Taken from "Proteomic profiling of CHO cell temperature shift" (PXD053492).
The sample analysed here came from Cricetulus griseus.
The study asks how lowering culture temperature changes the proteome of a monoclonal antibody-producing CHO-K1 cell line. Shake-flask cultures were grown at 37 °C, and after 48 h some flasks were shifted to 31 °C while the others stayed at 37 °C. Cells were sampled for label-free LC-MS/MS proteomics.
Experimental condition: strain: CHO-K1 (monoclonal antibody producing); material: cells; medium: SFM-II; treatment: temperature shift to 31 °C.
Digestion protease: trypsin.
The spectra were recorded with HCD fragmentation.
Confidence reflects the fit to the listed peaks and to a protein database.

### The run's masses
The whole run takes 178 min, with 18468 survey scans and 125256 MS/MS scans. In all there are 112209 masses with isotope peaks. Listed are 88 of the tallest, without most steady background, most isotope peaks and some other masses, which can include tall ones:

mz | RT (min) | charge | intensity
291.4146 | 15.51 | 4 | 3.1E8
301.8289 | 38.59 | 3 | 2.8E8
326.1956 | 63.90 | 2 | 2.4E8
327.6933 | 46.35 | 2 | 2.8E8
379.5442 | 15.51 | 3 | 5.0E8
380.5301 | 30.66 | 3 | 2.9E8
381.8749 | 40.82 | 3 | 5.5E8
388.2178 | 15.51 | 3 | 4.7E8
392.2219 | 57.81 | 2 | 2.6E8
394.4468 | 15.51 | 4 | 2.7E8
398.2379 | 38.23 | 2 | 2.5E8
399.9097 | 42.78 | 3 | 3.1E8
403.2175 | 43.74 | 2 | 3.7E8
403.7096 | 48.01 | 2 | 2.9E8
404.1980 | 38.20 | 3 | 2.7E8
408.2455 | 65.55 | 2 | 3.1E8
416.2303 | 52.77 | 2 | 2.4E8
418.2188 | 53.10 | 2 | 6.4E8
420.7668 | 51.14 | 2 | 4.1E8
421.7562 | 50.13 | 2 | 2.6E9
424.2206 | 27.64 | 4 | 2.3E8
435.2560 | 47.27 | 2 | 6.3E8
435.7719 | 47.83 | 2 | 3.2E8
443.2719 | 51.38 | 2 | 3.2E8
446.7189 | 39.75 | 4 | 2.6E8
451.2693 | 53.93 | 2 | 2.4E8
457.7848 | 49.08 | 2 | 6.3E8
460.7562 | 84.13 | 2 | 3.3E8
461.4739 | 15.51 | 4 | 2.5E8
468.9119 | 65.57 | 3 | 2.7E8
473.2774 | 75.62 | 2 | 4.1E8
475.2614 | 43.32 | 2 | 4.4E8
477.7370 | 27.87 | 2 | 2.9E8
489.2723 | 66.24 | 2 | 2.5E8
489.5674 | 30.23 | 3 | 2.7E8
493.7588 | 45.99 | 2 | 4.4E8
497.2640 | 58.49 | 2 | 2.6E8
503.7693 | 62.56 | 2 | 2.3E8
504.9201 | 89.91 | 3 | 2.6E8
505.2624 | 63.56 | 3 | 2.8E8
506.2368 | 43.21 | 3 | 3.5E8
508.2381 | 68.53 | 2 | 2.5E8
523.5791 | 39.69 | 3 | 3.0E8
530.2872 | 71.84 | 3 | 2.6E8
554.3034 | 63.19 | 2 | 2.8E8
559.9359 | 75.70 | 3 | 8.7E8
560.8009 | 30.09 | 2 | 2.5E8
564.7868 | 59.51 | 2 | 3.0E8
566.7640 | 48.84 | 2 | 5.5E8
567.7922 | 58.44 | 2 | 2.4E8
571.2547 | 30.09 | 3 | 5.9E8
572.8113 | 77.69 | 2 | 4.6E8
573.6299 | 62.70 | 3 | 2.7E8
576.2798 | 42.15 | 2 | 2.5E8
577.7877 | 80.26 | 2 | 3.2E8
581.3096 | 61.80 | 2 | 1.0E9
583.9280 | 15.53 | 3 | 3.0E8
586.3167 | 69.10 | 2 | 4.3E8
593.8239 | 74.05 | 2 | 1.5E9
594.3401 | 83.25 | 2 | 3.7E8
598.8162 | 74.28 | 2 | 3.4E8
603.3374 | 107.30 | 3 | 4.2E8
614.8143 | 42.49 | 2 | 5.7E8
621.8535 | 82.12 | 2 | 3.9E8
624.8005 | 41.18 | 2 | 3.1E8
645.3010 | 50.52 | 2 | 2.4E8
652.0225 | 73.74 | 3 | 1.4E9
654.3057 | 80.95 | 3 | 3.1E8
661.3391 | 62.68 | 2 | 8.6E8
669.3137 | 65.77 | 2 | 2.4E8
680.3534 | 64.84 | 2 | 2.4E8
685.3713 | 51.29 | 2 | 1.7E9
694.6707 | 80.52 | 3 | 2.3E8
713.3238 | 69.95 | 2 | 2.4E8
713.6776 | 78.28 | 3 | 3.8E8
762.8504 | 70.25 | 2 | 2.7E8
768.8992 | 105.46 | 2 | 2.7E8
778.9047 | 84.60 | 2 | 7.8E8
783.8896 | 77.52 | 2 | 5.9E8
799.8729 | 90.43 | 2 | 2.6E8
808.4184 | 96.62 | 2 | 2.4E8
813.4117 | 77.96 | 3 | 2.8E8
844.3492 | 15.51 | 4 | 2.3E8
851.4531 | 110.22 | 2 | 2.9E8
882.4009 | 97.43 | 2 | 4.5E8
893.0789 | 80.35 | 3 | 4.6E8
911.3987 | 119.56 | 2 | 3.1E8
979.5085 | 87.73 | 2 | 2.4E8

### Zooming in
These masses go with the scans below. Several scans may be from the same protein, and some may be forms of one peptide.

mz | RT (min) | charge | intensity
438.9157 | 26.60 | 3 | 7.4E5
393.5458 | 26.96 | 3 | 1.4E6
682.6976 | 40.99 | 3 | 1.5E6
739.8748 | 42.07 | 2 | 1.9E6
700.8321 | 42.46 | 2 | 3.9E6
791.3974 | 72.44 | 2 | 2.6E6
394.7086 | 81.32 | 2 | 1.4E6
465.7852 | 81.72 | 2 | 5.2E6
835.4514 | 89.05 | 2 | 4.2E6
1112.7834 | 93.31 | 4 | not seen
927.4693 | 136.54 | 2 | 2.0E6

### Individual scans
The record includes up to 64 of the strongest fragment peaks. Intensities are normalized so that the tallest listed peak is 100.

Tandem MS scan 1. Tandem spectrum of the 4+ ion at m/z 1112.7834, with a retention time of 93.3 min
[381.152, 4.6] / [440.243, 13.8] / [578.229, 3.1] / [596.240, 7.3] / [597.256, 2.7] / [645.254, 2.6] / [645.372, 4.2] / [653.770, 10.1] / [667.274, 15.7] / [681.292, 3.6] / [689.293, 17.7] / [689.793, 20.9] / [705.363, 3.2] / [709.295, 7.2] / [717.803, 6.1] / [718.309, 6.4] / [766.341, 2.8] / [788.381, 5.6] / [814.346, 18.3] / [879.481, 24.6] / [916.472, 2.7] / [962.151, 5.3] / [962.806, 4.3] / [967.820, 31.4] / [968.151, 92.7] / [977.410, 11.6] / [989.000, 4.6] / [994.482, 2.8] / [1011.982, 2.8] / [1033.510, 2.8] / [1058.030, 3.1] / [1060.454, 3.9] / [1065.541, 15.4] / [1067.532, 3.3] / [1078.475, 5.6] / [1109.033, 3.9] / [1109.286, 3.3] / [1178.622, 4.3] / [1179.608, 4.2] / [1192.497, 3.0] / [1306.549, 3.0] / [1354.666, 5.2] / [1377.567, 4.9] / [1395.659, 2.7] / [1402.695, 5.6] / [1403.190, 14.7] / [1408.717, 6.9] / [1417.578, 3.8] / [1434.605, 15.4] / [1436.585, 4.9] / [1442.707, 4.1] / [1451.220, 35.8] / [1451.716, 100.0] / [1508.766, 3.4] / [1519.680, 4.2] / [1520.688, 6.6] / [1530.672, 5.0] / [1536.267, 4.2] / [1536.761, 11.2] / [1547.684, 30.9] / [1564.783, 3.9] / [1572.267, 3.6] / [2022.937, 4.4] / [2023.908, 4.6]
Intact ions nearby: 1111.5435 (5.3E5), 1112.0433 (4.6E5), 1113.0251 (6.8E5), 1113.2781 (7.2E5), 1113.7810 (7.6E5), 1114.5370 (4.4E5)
Interpretation: [+42.0106]-SHNSQAFYTNNAGLPPSYETIKEEYGVTELGEPHNSAVVR
Estimated probability: 90%
Source protein: Interferon-induced transmembrane protein 2 (H671_3g10396, A0A061IAK0)
Peak annotations: b3 at 381.15 | y8++ at 440.24 | b5-H2O at 578.23 | b5 at 596.24 | b11-NH3++ at 645.25 | y6 at 645.37 | b11++ at 653.77 | b6 at 667.27 | b12++ at 689.29 | b12++ M+1 at 689.79 | y19+++ at 705.36 | b13-NH3++ at 709.30 | b13++ at 717.80 | b13++ M+1 at 718.31 | b7 at 814.35 | y8 at 879.48 | y26+++ at 967.82 | y26+++ M+1 at 968.15 | b8 at 977.41 | b9-H2O at 1060.45 | y10 at 1065.54 | b9 at 1078.48 | y11 at 1178.62 | b10 at 1192.50 | b11 at 1306.55 | b12 at 1377.57 | y25++ at 1402.70 | y25++ M+1 at 1403.19 | y13 at 1408.72 | b13-NH3 at 1417.58 | b13 at 1434.61 | y26-NH3++ at 1442.71 | y26++ at 1451.22 | y26++ M+1 at 1451.72 | a14 at 1519.68 | b27++ at 1520.69 | b14-NH3 at 1530.67 | y28++ at 1536.27 | y28++ M+1 at 1536.76 | b14 at 1547.68 | y15 at 1564.78

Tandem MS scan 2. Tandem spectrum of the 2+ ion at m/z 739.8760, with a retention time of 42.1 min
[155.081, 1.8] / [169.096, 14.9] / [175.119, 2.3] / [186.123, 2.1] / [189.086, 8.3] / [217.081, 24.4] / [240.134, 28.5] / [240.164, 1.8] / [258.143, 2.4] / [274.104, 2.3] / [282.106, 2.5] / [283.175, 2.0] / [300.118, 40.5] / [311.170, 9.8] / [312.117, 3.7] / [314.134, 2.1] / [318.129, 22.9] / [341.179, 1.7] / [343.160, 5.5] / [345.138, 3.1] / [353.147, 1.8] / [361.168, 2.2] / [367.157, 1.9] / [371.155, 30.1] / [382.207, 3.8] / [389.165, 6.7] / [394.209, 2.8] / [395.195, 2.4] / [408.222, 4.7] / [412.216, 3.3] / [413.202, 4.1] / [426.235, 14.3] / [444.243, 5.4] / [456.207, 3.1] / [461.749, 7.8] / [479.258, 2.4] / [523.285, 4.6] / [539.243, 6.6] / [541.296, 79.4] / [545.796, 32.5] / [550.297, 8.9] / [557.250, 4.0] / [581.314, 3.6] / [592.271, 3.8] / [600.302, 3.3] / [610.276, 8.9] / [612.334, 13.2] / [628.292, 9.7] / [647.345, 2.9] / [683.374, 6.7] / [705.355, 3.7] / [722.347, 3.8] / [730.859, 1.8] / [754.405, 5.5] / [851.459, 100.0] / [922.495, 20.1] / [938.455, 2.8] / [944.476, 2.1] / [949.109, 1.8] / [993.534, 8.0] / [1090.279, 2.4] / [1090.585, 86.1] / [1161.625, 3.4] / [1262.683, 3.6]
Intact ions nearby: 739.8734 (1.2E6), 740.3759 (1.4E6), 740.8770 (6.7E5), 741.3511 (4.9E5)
Interpretation: SETAPAAPAAAPPAEK
Estimated probability: 99%
Source protein: H1.2 linker histone, cluster member (LOC100752904, G3HDU1)
Peak annotations: int AP at 169.10 | a2 at 189.09 | b2 at 217.08 | int APA at 240.13 | y2-H2O at 258.14 | b3-H2O at 300.12 | int APAA at 311.17 | b3 at 318.13 | int TAPA at 341.18 | a4 at 361.17 | b4-H2O at 371.16 | b4 at 389.17 | int PAAPA at 408.22 | y9++ at 426.24 | y4 at 444.24 | y10++ at 461.75 | int PAAPAA at 479.26 | y5-H2O at 523.29 | b6-H2O at 539.24 | y5 at 541.30 | y12++ at 545.80 | b6 at 557.25 | y13++ at 581.31 | b7-H2O at 610.28 | y6 at 612.33 | b7 at 628.29 | y7 at 683.37 | y8 at 754.41 | y9 at 851.46 | y10 at 922.50 | b11 at 938.46 | y11 at 993.53 | y12 at 1090.59 | y13 at 1161.63

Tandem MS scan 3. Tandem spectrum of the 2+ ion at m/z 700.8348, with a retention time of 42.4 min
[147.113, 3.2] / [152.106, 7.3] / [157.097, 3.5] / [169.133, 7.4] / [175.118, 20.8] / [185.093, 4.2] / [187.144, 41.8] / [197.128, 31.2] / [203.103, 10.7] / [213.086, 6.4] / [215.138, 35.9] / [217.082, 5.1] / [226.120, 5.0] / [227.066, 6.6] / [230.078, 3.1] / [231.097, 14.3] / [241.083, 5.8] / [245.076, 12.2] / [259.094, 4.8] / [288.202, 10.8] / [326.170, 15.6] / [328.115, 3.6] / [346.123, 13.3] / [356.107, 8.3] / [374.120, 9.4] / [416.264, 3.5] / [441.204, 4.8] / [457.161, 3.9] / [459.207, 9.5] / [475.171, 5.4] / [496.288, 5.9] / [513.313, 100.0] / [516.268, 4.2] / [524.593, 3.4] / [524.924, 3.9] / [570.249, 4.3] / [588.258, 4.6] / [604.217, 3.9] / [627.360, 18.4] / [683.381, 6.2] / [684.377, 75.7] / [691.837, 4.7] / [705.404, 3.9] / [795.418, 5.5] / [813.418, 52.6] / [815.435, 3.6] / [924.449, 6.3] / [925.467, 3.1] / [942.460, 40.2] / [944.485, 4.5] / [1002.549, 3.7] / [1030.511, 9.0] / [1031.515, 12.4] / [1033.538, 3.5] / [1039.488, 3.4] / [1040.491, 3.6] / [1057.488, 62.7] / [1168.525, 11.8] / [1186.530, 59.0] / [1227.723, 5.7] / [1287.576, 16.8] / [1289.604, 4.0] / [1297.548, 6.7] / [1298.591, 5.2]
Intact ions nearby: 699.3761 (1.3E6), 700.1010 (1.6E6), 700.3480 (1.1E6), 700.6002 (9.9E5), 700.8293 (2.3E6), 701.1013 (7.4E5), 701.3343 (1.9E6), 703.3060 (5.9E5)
Interpretation: LTEDEEGNPQLR
Estimated probability: 99%
Source protein: Dihydrolipoamide acetyltransferase component of pyruvate dehydrogenase complex (Pdhx, A0A9J7GBZ7)
Peak annotations: y1 at 175.12 | a2 at 187.14 | b2-H2O at 197.13 | int TE-CO at 203.10 | int TE-H2O at 213.09 | b2 at 215.14 | int ED-CO at 217.08 | int PQ at 226.12 | int ED-H2O at 227.07 | int TE at 231.10 | int EE-H2O at 241.08 | int ED at 245.08 | int EE at 259.09 | y2 at 288.20 | b3-H2O at 326.17 | int TED-H2O at 328.12 | int TED at 346.12 | int EDE-H2O at 356.11 | int EDE at 374.12 | y3 at 416.26 | b4 at 459.21 | y4-NH3 at 496.29 | y4 at 513.31 | y5 at 627.36 | y6 at 684.38 | y7 at 813.42 | y8-H2O at 924.45 | y8 at 942.46 | y9 at 1057.49 | y10-H2O at 1168.53 | y10 at 1186.53 | y11 at 1287.58

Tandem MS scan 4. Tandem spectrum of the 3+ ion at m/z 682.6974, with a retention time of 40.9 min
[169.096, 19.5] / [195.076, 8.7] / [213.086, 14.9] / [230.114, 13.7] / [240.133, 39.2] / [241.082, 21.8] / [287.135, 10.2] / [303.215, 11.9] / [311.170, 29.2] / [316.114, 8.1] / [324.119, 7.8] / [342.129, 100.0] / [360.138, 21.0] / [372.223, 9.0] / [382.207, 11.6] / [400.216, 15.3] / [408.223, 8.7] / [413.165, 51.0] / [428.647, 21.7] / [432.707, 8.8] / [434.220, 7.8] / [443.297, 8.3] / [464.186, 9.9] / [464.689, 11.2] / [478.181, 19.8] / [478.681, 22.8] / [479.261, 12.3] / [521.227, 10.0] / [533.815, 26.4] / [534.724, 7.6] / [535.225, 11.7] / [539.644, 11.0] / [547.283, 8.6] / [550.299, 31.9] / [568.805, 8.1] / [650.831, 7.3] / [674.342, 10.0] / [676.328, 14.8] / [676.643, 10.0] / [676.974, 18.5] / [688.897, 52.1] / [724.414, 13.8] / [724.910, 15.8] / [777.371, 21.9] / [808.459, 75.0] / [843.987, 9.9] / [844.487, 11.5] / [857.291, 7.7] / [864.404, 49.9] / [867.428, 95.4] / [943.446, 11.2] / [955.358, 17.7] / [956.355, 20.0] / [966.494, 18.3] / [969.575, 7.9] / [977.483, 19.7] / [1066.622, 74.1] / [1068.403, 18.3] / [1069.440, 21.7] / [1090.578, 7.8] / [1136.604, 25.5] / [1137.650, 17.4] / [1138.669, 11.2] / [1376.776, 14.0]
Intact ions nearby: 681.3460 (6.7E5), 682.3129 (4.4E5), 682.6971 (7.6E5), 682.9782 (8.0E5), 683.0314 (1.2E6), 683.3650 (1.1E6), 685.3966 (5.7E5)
Interpretation: [+42.0106]-SETAPAAPAAAPPAEKTPAKK
Estimated probability: 90%
Source protein: H1.2 linker histone, cluster member (LOC100752904, G3HDU1)
Peak annotations: int APA at 240.13 | b2-H2O at 241.08 | int APAA at 311.17 | b3-H2O at 342.13 | b3 at 360.14 | int PAAPA at 408.22 | b4-H2O at 413.17 | y4 at 443.30 | int PAAPAA at 479.26 | y10++ at 533.82 | y14++ at 688.90 | y15++ at 724.41 | y15++ M+1 at 724.91 | y17++ at 808.46 | y18++ at 843.99 | y18++ M+1 at 844.49 | y9 at 969.58 | y10 at 1066.62 | y11 at 1137.65 | y14 at 1376.78
Probably co-isolated: C[+57.0215]GQEEHDVLLSTEEDRK/3 at m/z 682.31, with y2 at 303.22 | y4 at 547.28 | y5 at 676.33 | y6 at 777.37 | y7 at 864.40 | b8 at 955.36 | y8 at 977.48

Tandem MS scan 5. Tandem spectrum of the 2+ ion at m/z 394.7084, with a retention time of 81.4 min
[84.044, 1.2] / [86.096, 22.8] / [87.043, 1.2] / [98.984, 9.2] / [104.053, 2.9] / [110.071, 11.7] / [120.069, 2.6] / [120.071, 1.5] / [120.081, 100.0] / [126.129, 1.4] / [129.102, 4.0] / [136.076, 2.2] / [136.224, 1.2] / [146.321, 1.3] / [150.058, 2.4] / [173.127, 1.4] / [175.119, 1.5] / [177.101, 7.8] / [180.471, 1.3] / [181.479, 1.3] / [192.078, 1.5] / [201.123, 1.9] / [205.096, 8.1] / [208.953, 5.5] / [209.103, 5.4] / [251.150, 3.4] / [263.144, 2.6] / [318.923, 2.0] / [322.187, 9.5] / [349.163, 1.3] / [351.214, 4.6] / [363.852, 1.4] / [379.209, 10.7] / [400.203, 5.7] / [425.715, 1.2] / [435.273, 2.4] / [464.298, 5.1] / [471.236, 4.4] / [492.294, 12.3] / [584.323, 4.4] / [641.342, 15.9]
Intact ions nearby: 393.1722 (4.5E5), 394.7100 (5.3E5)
Interpretation: FGLAHLM
Estimated probability: 99%
Source protein: Ubiquitin-fold modifier-conjugating enzyme 1 (Ufc1, G3HU13)
Peak annotations: L/I immonium at 86.10 | M immonium at 104.05 | H immonium at 110.07 | F immonium at 120.08 | y1 at 150.06 | a2 at 177.10 | b2 at 205.10 | int AH at 209.10 | int HL at 251.15 | y2 at 263.14 | int LAH at 322.19 | int GLAH at 379.21 | y3 at 400.20 | int LAHL at 435.27 | y4 at 471.24 | y5 at 584.32 | y6 at 641.34

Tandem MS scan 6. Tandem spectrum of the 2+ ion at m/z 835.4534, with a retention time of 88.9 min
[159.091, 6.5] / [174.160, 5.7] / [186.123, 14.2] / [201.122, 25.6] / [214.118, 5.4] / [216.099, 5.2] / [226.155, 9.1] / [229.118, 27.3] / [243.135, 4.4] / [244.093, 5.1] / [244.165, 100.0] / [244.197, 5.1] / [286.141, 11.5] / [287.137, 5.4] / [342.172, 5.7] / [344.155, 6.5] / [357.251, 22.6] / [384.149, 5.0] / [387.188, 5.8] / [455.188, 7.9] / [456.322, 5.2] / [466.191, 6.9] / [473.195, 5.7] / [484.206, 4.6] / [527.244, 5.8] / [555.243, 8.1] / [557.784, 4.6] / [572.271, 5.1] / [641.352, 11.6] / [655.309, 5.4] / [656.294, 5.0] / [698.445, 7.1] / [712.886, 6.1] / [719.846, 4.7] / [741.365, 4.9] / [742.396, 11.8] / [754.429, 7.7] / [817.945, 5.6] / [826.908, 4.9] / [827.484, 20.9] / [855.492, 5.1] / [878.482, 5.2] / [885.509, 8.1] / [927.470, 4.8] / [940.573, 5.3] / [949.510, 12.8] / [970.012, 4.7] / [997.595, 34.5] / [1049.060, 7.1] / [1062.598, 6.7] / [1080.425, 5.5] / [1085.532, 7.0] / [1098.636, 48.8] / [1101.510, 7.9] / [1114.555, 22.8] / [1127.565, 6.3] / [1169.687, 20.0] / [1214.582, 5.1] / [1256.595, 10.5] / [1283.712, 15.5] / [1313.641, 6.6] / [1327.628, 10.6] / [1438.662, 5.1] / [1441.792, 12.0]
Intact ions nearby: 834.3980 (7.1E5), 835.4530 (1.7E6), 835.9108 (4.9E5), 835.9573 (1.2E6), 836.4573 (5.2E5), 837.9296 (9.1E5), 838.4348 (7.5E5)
Interpretation: VEGTNATGIEEIVIPK
Estimated probability: 99%
Source protein: Small ribosomal subunit protein mS39 (Ptcd3, A0A8C2LV87)
Peak annotations: a2 at 201.12 | int TN at 216.10 | y2-H2O at 226.16 | b2 at 229.12 | int IE at 243.14 | y2 at 244.17 | b3 at 286.14 | int TNA at 287.14 | int GTNA at 344.16 | y3 at 357.25 | b4 at 387.19 | y4 at 456.32 | b5-NH3 at 484.21 | b6-NH3 at 555.24 | b6 at 572.27 | b7-H2O at 655.31 | b7-NH3 at 656.29 | y6 at 698.45 | y14-NH3++ at 712.89 | y7 at 827.48 | y8 at 940.57 | y9 at 997.60 | y10 at 1098.64 | b11 at 1101.51 | y11 at 1169.69 | b12 at 1214.58 | y12 at 1283.71 | b13 at 1313.64 | y14 at 1441.79

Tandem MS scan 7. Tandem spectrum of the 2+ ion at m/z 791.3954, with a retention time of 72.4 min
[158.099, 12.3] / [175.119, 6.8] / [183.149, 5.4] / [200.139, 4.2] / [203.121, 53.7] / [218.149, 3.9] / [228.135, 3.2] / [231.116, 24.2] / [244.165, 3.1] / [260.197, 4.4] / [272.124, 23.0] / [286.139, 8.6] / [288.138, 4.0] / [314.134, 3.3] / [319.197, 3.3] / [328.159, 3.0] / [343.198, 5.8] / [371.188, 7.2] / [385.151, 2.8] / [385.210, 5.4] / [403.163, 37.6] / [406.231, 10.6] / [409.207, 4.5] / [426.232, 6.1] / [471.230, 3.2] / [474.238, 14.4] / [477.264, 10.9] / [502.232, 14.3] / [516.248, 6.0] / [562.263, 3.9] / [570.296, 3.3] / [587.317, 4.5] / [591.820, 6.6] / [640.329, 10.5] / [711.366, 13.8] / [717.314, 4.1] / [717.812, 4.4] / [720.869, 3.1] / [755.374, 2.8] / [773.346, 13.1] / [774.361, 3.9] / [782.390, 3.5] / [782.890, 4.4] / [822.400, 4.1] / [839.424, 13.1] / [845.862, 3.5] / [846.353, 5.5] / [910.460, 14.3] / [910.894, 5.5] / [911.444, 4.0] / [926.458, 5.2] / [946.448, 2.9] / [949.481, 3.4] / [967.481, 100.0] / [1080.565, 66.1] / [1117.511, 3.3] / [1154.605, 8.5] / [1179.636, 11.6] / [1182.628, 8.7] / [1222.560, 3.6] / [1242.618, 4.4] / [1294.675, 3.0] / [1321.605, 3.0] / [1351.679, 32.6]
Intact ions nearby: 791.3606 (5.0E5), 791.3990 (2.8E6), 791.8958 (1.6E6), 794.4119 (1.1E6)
Interpretation: MVGDVIGAQAYASTAK
Estimated probability: 99%
Source protein: Interferon-induced transmembrane protein 2 (H671_3g10396, A0A061IAK0)
Peak annotations: y2-H2O at 200.14 | a2 at 203.12 | y2 at 218.15 | b2 at 231.12 | int VGD at 272.12 | b3 at 288.14 | y3 at 319.20 | int GAQA at 328.16 | b4-H2O at 385.15 | int GDVI at 385.21 | b4 at 403.16 | y4 at 406.23 | a5 at 474.24 | y5 at 477.26 | b5 at 502.23 | y6 at 640.33 | y7 at 711.37 | parent-H2O++ at 782.39 | parent-NH3++ at 782.89 | y8-NH3 at 822.40 | y8 at 839.42 | y9 at 910.46 | y10 at 967.48 | y11 at 1080.57 | y12 at 1179.64 | y14 at 1351.68

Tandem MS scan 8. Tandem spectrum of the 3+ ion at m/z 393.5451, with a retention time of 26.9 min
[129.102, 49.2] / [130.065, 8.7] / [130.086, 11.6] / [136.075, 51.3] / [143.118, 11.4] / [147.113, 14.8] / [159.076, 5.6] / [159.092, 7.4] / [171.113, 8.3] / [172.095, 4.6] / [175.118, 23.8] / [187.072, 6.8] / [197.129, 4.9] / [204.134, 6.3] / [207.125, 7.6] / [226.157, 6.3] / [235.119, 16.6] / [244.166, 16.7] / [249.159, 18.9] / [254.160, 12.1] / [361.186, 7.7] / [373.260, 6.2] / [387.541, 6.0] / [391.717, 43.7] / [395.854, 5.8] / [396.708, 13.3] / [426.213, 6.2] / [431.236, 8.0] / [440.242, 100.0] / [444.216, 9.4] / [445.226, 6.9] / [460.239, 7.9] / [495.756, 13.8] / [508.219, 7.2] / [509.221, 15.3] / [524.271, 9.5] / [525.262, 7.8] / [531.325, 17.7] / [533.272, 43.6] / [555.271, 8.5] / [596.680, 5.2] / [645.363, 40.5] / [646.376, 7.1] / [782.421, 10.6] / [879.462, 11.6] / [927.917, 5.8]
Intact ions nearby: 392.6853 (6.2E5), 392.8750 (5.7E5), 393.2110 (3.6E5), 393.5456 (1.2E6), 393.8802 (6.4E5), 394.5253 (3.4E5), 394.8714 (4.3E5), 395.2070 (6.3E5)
Relative to scan 1, the neutral mass is about 3269.49 Da lighter. Recurring here: scan 1's y6, y8 and y8++.
Interpretation: LGEPHNSAVVR
Estimated probability: 99%
Source protein: Interferon-induced transmembrane protein 2 (H671_3g10396, A0A061IAK0)
Peak annotations: a2 at 143.12 | int SA at 159.08 | b2 at 171.11 | y1 at 175.12 | int GE at 187.07 | int PH-CO at 207.13 | int PH at 235.12 | y3 at 373.26 | parent-H2O+++ at 387.54 | y7++ at 391.72 | y8-H2O++ at 431.24 | y8++ at 440.24 | b9-H2O++ at 444.22 | y9-H2O++ at 495.76 | y10-H2O++ at 524.27 | y5 at 531.33 | y10++ at 533.27 | y6 at 645.36 | y7 at 782.42 | y8 at 879.46

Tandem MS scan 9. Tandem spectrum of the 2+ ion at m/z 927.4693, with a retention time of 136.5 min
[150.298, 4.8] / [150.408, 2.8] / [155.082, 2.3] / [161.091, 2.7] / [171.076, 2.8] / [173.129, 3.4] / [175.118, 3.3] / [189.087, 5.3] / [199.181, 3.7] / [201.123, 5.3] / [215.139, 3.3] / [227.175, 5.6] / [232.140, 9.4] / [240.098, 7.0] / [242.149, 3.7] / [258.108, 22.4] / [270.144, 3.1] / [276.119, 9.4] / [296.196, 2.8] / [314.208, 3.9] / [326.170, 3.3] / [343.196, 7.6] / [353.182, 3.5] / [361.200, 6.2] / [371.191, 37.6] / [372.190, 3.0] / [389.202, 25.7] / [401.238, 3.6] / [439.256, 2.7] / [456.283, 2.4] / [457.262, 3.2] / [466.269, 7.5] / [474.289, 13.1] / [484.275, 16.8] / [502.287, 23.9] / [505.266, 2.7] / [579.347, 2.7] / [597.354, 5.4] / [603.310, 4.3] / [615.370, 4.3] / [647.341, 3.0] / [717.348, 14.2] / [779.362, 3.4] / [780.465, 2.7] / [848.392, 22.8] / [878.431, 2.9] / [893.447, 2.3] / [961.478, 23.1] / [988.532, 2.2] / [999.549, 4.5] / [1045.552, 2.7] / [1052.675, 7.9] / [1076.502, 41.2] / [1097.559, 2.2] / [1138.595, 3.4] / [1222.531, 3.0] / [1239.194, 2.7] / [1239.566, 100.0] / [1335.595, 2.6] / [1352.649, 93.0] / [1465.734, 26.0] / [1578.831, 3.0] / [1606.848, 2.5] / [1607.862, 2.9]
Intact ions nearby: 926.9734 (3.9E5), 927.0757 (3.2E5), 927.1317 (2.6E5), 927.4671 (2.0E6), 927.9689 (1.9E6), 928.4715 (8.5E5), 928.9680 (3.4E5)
Interpretation: TSSLIIYDIMNELEGR
Estimated probability: 99%
Source protein: Small ribosomal subunit protein mS39 (Ptcd3, A0A8C2LV87)
Peak annotations: a2 at 161.09 | b2-H2O at 171.08 | int SL-CO at 173.13 | y1 at 175.12 | b2 at 189.09 | int LI-CO at 199.18 | int SL at 201.12 | int LI at 227.18 | y2 at 232.14 | b3-H2O at 258.11 | b3 at 276.12 | int SLI-H2O at 296.20 | int SLI at 314.21 | b4-H2O at 371.19 | b4 at 389.20 | int SSLI at 401.24 | a5 at 474.29 | b5-H2O at 484.28 | b5 at 502.29 | int IIYD at 505.27 | b6-H2O at 597.35 | y5 at 603.31 | b6 at 615.37 | y6 at 717.35 | y7 at 848.39 | y8 at 961.48 | b9-H2O at 988.53 | y9 at 1076.50 | y10-NH3 at 1222.53 | y10 at 1239.57 | y11 at 1352.65 | y12 at 1465.73 | y13 at 1578.83

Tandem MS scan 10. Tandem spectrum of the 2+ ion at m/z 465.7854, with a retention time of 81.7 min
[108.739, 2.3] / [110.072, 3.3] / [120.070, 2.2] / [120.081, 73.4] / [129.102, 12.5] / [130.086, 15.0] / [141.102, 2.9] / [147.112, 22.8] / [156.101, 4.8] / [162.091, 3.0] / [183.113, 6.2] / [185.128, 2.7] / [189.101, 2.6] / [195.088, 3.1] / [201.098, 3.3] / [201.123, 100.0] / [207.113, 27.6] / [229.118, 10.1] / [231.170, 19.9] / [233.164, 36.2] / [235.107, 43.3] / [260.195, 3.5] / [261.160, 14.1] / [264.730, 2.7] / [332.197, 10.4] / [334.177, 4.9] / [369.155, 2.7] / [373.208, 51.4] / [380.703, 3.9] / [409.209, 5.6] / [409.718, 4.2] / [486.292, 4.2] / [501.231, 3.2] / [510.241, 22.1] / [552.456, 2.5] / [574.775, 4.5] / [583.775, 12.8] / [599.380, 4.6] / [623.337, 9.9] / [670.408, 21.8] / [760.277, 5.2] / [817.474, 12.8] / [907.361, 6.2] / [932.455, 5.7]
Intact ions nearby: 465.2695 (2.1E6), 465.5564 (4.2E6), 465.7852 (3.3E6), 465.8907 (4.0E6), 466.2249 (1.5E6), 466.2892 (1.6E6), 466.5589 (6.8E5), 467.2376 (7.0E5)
Interpretation: IFALIPEK
Estimated probability: 99%
Source protein: Small ribosomal subunit protein mS39 (Ptcd3, A0A8C2LV87)
Peak annotations: F immonium at 120.08 | y1-H2O at 129.10 | y1-NH3 at 130.09 | y1 at 147.11 | int AL at 185.13 | a2 at 233.16 | b2 at 261.16 | b3 at 332.20 | y3 at 373.21 | y4 at 486.29 | y5 at 599.38 | y6 at 670.41 | y7 at 817.47

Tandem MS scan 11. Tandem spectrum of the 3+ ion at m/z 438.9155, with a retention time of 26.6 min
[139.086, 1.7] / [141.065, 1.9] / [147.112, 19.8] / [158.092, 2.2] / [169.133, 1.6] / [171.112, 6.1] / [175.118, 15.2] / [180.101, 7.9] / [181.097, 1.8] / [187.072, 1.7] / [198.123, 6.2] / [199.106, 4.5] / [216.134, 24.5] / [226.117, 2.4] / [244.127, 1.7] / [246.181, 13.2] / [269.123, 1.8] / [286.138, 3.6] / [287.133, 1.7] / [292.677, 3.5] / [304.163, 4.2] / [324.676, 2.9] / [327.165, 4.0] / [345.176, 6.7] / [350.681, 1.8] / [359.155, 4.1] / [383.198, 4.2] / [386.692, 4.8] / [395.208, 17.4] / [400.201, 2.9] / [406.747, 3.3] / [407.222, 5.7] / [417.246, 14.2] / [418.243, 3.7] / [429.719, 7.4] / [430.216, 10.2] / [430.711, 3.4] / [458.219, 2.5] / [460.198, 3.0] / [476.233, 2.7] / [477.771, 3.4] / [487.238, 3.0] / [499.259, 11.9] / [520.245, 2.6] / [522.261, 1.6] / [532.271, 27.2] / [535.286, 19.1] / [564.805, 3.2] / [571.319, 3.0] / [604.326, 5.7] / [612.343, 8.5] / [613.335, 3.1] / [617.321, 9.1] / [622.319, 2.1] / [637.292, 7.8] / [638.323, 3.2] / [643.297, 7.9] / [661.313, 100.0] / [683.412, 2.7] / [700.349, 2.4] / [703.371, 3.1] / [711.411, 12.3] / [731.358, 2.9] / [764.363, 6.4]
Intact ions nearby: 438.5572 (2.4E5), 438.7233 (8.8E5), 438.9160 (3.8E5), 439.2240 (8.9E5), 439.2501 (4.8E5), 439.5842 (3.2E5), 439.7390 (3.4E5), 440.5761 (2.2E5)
Interpretation: VRQDLVKDDVK
Estimated probability: 99%
Source protein: Dihydrolipoamide acetyltransferase component of pyruvate dehydrogenase complex (Pdhx, A0A9J7GBZ7)
Peak annotations: y1 at 147.11 | y2 at 246.18 | int KDD at 359.16 | y4-H2O at 458.22 | y4 at 476.23 | b8++ at 477.77 | b4 at 499.26 | b9++ at 535.29 | y5 at 604.33 | b5 at 612.34 | a6 at 683.41 | b6 at 711.41

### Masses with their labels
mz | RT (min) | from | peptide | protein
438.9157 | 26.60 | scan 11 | VRQDLVKDDVK | Pdhx
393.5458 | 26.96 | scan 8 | LGEPHNSAVVR | Interferon-induced transmembrane protein 2 (A0A061IAK0)
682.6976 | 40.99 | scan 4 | [+42.0106]-SETAPAAPAAAPPAEKTPAKK | H1.2 linker histone, cluster member (G3HDU1)
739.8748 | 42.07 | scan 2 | SETAPAAPAAAPPAEK | H1.2 linker histone, cluster member (G3HDU1)
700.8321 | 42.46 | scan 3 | LTEDEEGNPQLR | Pdhx
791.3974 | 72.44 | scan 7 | MVGDVIGAQAYASTAK | Interferon-induced transmembrane protein 2 (A0A061IAK0)
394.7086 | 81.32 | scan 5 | FGLAHLM | Ufc1
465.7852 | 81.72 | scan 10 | IFALIPEK | Ptcd3
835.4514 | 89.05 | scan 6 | VEGTNATGIEEIVIPK | Ptcd3
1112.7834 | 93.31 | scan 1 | [+42.0106]-SHNSQAFYTNNAGLPPSYETIKEEYGVTELGEPHNSAVVR | Interferon-induced transmembrane protein 2 (A0A061IAK0)
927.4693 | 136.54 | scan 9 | TSSLIIYDIMNELEGR | Ptcd3

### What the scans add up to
- Scans 1, 7 and 8: 3 peptides of Interferon-induced transmembrane protein 2 (H671_3g10396, A0A061IAK0). These scans cover residues 38-77 and 124-139 of its 180 residues.
- Scans 2 and 4: 2 peptides of H1.2 linker histone, cluster member (LOC100752904, G3HDU1). These scans cover residues 2-22 of its 212 residues.
- Scans 3 and 11: 2 peptides of Dihydrolipoamide acetyltransferase component of pyruvate dehydrogenase complex (Pdhx, A0A9J7GBZ7). These scans cover residues 318-328 and 454-465 of its 504 residues.
- Scans 6, 9 and 10: 3 peptides of Small ribosomal subunit protein mS39 (Ptcd3, A0A8C2LV87). These scans cover residues 46-61, 245-252 and 386-401 of its 688 residues.